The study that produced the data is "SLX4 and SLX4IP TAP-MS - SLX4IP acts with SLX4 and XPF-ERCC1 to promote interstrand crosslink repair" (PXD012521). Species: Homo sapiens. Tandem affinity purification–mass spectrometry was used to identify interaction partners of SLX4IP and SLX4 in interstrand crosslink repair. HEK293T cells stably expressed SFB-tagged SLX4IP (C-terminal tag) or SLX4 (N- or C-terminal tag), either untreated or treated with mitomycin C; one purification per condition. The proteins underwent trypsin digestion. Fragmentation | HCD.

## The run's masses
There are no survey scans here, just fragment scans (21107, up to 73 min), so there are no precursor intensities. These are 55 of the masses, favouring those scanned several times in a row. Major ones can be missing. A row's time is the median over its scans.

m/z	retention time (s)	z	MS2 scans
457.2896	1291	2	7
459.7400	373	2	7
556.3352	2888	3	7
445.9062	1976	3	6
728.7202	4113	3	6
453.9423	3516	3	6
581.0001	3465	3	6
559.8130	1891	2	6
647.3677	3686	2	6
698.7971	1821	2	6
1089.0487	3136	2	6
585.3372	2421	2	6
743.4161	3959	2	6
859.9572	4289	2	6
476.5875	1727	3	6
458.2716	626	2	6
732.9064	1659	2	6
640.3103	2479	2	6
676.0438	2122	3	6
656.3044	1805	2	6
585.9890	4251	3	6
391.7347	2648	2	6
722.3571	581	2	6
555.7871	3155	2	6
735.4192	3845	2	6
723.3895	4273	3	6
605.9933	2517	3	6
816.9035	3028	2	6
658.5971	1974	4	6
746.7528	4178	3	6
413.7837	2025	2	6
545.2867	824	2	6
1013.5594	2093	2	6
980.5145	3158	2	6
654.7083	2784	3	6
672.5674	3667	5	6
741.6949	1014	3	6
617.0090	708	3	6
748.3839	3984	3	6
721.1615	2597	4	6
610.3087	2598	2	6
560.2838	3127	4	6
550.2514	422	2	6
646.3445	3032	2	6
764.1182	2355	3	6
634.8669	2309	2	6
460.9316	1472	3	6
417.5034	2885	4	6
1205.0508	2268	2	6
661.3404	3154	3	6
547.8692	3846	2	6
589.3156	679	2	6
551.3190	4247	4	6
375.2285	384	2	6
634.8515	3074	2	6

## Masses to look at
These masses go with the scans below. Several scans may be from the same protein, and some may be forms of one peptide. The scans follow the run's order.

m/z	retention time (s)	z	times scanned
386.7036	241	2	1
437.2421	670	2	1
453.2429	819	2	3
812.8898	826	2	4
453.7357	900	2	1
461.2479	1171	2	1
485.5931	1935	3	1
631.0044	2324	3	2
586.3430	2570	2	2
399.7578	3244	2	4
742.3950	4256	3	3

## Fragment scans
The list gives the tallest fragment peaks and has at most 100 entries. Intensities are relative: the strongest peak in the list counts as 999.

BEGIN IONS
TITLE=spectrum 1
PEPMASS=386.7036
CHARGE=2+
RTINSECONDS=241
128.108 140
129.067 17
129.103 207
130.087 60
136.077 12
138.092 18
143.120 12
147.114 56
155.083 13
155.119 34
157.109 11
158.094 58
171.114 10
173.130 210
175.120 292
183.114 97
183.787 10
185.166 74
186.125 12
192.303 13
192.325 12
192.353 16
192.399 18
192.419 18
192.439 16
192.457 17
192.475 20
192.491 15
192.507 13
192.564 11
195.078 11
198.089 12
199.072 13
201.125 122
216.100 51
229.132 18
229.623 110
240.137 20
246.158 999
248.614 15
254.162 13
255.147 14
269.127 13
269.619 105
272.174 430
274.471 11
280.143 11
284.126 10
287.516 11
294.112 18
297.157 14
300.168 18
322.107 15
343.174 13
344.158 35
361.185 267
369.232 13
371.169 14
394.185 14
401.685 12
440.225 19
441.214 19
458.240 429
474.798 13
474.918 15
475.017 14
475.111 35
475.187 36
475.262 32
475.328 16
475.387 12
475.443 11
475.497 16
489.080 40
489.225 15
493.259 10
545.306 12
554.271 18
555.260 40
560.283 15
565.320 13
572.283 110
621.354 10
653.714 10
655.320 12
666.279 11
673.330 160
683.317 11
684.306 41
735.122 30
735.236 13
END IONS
Interpretation: VTNPN[+0.9840]AR
Confidence in the match: almost certain, 99%
Peak annotations:
157.11	y1-18
158.09	y1-17
173.13	a2
175.12	y1
183.11	b2-18
198.09	internal TN-18
201.13	b2
216.10	internal TN
229.13	y2-17
229.62	y4^2
246.16	y2
284.13	internal PN[+0.9840]A
297.16	b3-18
343.17	y3-18
344.16	y3-17
361.19	y3
440.23	y4-18
441.21	y4-17
458.24	y4
555.26	y5-17
572.28	y5
655.32	y6-18
673.33	y6

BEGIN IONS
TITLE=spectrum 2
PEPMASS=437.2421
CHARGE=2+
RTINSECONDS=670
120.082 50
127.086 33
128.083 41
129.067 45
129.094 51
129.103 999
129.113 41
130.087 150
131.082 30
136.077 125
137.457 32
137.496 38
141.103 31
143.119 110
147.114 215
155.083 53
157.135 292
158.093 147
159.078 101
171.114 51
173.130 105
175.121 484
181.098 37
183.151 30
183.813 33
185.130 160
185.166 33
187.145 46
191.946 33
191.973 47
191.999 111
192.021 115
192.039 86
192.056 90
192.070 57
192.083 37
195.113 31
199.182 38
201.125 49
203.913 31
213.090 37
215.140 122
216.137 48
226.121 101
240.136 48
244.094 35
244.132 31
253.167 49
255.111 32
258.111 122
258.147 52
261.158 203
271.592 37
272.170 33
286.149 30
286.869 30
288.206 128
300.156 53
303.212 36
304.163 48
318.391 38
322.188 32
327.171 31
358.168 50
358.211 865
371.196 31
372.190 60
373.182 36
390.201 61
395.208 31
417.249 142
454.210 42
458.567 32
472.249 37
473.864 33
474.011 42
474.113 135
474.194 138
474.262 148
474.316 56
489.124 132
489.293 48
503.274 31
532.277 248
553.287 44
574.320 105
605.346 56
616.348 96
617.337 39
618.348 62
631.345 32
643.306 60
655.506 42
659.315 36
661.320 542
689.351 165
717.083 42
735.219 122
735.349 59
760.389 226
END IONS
Interpretation: IADAIENK
Confidence in the match: almost certain, 99%
Peak annotations:
129.10	y1-18
130.09	y1-17
147.11	y1
157.14	a2
185.13	b2
244.13	y2-17
261.16	y2
300.16	b3
371.20	b4
372.19	y3-18
390.20	y3
574.32	y5
689.35	y6
760.39	y7

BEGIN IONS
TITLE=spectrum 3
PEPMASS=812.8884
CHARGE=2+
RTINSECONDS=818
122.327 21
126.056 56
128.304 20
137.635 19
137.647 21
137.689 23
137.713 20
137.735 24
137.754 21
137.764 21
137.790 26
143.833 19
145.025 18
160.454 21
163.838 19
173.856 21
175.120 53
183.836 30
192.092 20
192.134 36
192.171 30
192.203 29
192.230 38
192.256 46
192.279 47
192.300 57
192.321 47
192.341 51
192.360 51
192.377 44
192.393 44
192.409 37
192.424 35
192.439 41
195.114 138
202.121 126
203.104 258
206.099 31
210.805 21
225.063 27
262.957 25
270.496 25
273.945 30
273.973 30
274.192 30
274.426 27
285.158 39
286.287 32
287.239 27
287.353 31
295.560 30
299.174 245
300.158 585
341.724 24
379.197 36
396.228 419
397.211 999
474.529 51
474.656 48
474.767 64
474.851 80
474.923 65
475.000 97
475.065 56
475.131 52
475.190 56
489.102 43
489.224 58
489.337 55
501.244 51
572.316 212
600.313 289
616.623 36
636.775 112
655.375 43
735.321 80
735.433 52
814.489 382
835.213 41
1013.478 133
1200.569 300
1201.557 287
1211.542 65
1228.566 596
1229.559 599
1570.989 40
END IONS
Interpretation: not identified

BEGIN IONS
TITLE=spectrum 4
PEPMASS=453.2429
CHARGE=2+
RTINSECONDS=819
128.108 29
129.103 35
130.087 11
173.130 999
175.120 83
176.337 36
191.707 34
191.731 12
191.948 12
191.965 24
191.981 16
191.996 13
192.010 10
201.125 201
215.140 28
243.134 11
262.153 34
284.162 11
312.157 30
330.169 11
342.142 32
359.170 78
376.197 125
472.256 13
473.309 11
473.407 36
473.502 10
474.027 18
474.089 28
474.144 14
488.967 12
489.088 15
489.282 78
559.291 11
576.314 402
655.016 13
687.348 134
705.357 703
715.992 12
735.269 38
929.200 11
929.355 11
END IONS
Interpretation: SLESINSR
Confidence in the match: almost certain, 99%
Peak annotations:
173.13	a2
175.12	y1
201.13	b2
215.14	internal LE-28
243.13	internal LE
262.15	y2
312.16	b3-18
330.17	b3
359.17	y3-17
376.20	y3
472.26	y4-17
489.28	y4
559.29	y5-17
576.31	y5
687.35	y6-18
705.36	y6

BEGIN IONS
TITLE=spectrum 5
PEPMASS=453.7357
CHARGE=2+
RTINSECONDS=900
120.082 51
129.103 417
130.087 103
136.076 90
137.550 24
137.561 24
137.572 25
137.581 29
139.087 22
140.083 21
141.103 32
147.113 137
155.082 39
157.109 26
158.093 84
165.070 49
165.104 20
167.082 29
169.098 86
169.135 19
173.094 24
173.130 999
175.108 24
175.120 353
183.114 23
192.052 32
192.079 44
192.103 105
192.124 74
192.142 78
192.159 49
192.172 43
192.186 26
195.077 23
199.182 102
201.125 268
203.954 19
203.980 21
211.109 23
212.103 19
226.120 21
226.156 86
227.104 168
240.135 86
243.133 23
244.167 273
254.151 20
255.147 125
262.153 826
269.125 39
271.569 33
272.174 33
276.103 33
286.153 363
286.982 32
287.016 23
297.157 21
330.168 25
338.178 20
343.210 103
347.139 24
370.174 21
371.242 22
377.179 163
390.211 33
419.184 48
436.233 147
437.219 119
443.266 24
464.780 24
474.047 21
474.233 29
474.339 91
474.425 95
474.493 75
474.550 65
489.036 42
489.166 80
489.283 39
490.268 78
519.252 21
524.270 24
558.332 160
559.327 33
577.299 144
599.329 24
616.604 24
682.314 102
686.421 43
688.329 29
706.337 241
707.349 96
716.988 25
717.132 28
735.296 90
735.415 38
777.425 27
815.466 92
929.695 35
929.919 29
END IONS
Against scan 4, this peptide measures about 0.99 Da heavier. The peaks in common include scan 4's b2, b3, y1 and y2. Shifted by that mass: scan 4's y3 to 377.18, y4 to 490.27, y5 to 577.30, y6 to 706.34.
Interpretation: SLESIN[+0.9840]SR
Confidence in the match: almost certain, 99%
Peak annotations:
157.11	y1-18
158.09	y1-17
173.13	a2
175.12	y1
183.11	b2-18
201.13	b2
262.15	y2
330.17	b3
377.18	y3
490.27	y4
577.30	y5
688.33	y6-18
706.34	y6

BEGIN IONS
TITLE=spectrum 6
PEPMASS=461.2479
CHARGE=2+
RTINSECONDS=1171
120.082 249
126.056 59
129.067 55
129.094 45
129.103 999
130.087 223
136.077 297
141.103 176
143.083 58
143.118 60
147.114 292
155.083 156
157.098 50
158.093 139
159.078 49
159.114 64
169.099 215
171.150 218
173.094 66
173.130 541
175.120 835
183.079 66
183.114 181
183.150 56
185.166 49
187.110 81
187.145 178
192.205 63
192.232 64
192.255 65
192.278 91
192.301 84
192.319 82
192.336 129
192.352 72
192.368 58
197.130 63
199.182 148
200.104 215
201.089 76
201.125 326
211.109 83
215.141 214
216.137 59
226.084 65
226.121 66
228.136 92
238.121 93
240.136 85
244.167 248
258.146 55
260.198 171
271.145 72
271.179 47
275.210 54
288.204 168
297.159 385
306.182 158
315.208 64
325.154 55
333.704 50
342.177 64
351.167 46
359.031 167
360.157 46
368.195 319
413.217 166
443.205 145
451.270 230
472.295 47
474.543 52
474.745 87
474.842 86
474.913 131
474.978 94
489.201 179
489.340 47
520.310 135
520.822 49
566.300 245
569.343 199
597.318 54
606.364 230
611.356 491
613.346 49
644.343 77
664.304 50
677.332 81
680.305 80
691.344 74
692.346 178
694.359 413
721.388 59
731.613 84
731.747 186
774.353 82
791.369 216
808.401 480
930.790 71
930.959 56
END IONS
Interpretation: INQDYIR
Confidence in the match: almost certain, 99%
Peak annotations:
136.08	imm. Y
158.09	y1-17
175.12	y1
211.11	b2-17
228.14	b2
271.18	y2-17
288.20	y2
451.27	y3
566.30	y4
677.33	y5-17
694.36	y5
791.37	y6-17
808.40	y6
Probable co-eluting peptide: AQAAAPASVPAQAPK (3+, m/z 459.93): y1 147.11, b2 200.10, y2 244.17, b3 271.15, y3 315.21, b5 413.22, y6 611.36

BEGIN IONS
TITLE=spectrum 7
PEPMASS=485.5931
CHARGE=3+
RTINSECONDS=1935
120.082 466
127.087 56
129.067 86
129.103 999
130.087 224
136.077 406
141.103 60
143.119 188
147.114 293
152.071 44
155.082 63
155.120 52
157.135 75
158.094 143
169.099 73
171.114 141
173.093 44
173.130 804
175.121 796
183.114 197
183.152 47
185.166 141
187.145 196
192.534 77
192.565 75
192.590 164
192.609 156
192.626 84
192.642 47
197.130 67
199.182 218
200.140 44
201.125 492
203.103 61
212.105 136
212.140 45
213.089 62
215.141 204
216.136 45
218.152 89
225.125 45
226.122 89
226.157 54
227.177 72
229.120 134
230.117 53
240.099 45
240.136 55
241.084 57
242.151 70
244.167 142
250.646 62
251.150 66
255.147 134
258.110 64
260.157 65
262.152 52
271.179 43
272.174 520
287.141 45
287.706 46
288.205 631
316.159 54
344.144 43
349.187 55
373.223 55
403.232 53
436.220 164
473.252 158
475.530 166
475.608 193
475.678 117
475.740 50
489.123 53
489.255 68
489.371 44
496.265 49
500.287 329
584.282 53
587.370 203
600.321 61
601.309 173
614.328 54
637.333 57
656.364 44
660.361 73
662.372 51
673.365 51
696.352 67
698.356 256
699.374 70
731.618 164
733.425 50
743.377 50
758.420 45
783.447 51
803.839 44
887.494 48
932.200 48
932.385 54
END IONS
Interpretation: IIQEVEENPDLR
Confidence in the match: almost certain, 99%
Peak annotations:
158.09	y1-17
175.12	y1
199.18	a2
227.18	b2
250.65	y4^2
271.18	y2-17
288.21	y2
403.23	y3
500.29	y4
614.33	y5
743.38	y6

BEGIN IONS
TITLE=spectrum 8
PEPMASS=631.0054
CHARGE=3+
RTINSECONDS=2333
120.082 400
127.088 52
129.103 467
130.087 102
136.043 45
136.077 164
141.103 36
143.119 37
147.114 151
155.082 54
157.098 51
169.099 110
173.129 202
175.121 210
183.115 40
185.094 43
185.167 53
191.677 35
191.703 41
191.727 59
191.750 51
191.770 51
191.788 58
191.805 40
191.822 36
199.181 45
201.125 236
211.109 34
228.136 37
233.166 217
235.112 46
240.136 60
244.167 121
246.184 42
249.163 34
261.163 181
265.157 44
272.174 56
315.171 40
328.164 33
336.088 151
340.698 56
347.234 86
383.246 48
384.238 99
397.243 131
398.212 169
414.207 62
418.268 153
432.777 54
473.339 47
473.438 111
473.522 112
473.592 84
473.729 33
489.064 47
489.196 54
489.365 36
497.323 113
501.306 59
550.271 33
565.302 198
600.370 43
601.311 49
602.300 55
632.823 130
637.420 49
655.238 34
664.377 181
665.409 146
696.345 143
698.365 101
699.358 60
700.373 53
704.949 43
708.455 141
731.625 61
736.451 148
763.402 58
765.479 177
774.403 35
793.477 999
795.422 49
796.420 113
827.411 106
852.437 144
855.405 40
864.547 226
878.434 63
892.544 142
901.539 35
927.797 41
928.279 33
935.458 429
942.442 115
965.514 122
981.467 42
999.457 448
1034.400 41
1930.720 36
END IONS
Interpretation: LNRLPAAGVGDM[+31.9898]VM[+15.9949]ATVK
Confidence in the match: highly likely, 90%
Peak annotations:
129.10	y1-18
130.09	y1-17
147.11	y1
201.13	y4-17^2
211.11	b2-17
228.14	b2
240.14	internal PAA
246.18	y2
249.16	b4^2
336.09	internal GDM[+31.9898]
347.23	y3
384.24	b3
397.24	b8^2
414.21	y7^2
418.27	y4
497.32	b4
501.31	y5-64
565.30	y5
637.42	a6
664.38	y6
665.41	b6
708.46	a7
736.45	b7
765.48	a8
793.48	b8
827.41	y7
864.55	a9
878.43	y8-64
892.54	b9
935.46	y9-64
942.44	y8
999.46	y9

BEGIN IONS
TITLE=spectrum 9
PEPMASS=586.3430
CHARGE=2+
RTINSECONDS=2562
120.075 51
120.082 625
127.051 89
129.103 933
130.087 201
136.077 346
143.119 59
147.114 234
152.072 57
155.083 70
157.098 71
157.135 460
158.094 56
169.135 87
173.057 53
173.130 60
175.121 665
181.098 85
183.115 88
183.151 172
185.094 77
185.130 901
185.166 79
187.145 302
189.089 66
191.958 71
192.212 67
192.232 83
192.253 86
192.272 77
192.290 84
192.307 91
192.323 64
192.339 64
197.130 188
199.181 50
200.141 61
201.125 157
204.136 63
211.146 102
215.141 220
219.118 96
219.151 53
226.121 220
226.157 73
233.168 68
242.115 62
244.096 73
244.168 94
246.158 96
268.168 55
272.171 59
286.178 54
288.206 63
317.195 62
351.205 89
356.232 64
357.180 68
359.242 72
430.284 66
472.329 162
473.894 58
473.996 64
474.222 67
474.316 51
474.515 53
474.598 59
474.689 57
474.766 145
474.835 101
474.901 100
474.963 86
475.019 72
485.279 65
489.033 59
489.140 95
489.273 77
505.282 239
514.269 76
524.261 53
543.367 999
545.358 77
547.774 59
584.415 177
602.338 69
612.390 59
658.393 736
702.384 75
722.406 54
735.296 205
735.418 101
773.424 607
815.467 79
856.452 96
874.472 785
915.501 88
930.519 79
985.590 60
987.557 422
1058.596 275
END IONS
Interpretation: IALTDN[+0.9840]ALIAR
Confidence in the match: almost certain, 99%
Peak annotations:
157.14	a2
158.09	y1-17
175.12	y1
185.13	b2
187.15	internal LT-28
197.13	internal LT-18
215.14	internal LT
246.16	y2
268.17	internal ALT-18
286.18	internal ALT
359.24	y3
472.33	y4
485.28	y9-18^2
543.37	y5
658.39	y6
773.42	y7
874.47	y8
987.56	y9
1058.60	y10

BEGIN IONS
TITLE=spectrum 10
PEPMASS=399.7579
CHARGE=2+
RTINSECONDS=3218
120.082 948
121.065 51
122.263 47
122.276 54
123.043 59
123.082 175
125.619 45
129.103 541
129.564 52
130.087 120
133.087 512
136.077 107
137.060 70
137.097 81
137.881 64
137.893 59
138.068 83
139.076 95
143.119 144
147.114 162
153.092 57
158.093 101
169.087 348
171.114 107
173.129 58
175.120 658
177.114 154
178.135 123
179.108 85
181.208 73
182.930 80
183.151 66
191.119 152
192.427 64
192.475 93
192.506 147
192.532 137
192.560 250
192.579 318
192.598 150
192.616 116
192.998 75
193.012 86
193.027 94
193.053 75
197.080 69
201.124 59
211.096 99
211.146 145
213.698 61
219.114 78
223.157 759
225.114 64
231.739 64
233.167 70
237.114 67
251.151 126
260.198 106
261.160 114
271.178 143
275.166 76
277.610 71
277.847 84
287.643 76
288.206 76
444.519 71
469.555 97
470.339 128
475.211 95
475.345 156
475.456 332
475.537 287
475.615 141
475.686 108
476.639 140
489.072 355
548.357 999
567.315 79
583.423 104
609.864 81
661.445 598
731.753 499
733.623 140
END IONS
Interpretation: no confident match

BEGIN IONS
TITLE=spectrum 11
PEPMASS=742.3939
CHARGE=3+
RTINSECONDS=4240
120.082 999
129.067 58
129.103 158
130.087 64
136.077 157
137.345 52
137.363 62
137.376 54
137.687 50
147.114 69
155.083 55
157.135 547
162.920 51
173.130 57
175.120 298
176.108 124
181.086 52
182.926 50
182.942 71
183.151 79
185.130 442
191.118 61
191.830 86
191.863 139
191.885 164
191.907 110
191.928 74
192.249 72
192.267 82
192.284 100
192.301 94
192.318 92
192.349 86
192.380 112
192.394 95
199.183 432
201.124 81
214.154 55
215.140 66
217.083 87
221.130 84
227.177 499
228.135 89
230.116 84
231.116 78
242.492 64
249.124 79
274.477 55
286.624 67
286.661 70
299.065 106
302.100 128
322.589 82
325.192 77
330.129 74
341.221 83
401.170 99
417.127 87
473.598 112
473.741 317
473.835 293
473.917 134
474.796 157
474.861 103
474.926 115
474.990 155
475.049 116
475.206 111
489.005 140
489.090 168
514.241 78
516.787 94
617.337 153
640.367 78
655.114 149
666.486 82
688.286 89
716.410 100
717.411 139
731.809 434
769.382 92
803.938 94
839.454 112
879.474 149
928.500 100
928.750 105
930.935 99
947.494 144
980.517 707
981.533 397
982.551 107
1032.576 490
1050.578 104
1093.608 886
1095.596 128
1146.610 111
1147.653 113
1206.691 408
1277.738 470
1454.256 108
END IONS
Interpretation: IAFTDADDVAILTYVKENAR
Confidence in the match: almost certain, 99%
Peak annotations:
120.08	imm. F
136.08	imm. Y
157.14	a2
175.12	y1
185.13	b2
302.10	internal DAD
401.17	internal ADDV
417.13	internal DADD
617.34	y5
716.41	y6
803.94	y14^2
839.45	y15^2
879.47	y7
947.49	y17^2
980.52	y8
1093.61	y9
1206.69	y10
1277.74	y11

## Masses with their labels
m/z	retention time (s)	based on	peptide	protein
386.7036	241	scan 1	VTNPN[+0.9840]AR	RPL32
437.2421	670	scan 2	IADAIENK	GNL3L
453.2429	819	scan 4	SLESINSR	RPL30
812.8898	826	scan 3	unassigned	-
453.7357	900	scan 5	SLESIN[+0.9840]SR	RPL30
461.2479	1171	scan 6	INQDYIR	SRBD1
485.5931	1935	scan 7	IIQEVEENPDLR	CENPB
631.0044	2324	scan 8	LNRLPAAGVGDM[+31.9898]VM[+15.9949]ATVK	RPL23
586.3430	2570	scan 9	IALTDN[+0.9840]ALIAR	RPL7
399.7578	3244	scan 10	unassigned	-
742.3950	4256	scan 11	IAFTDADDVAILTYVKENAR	TERF2IP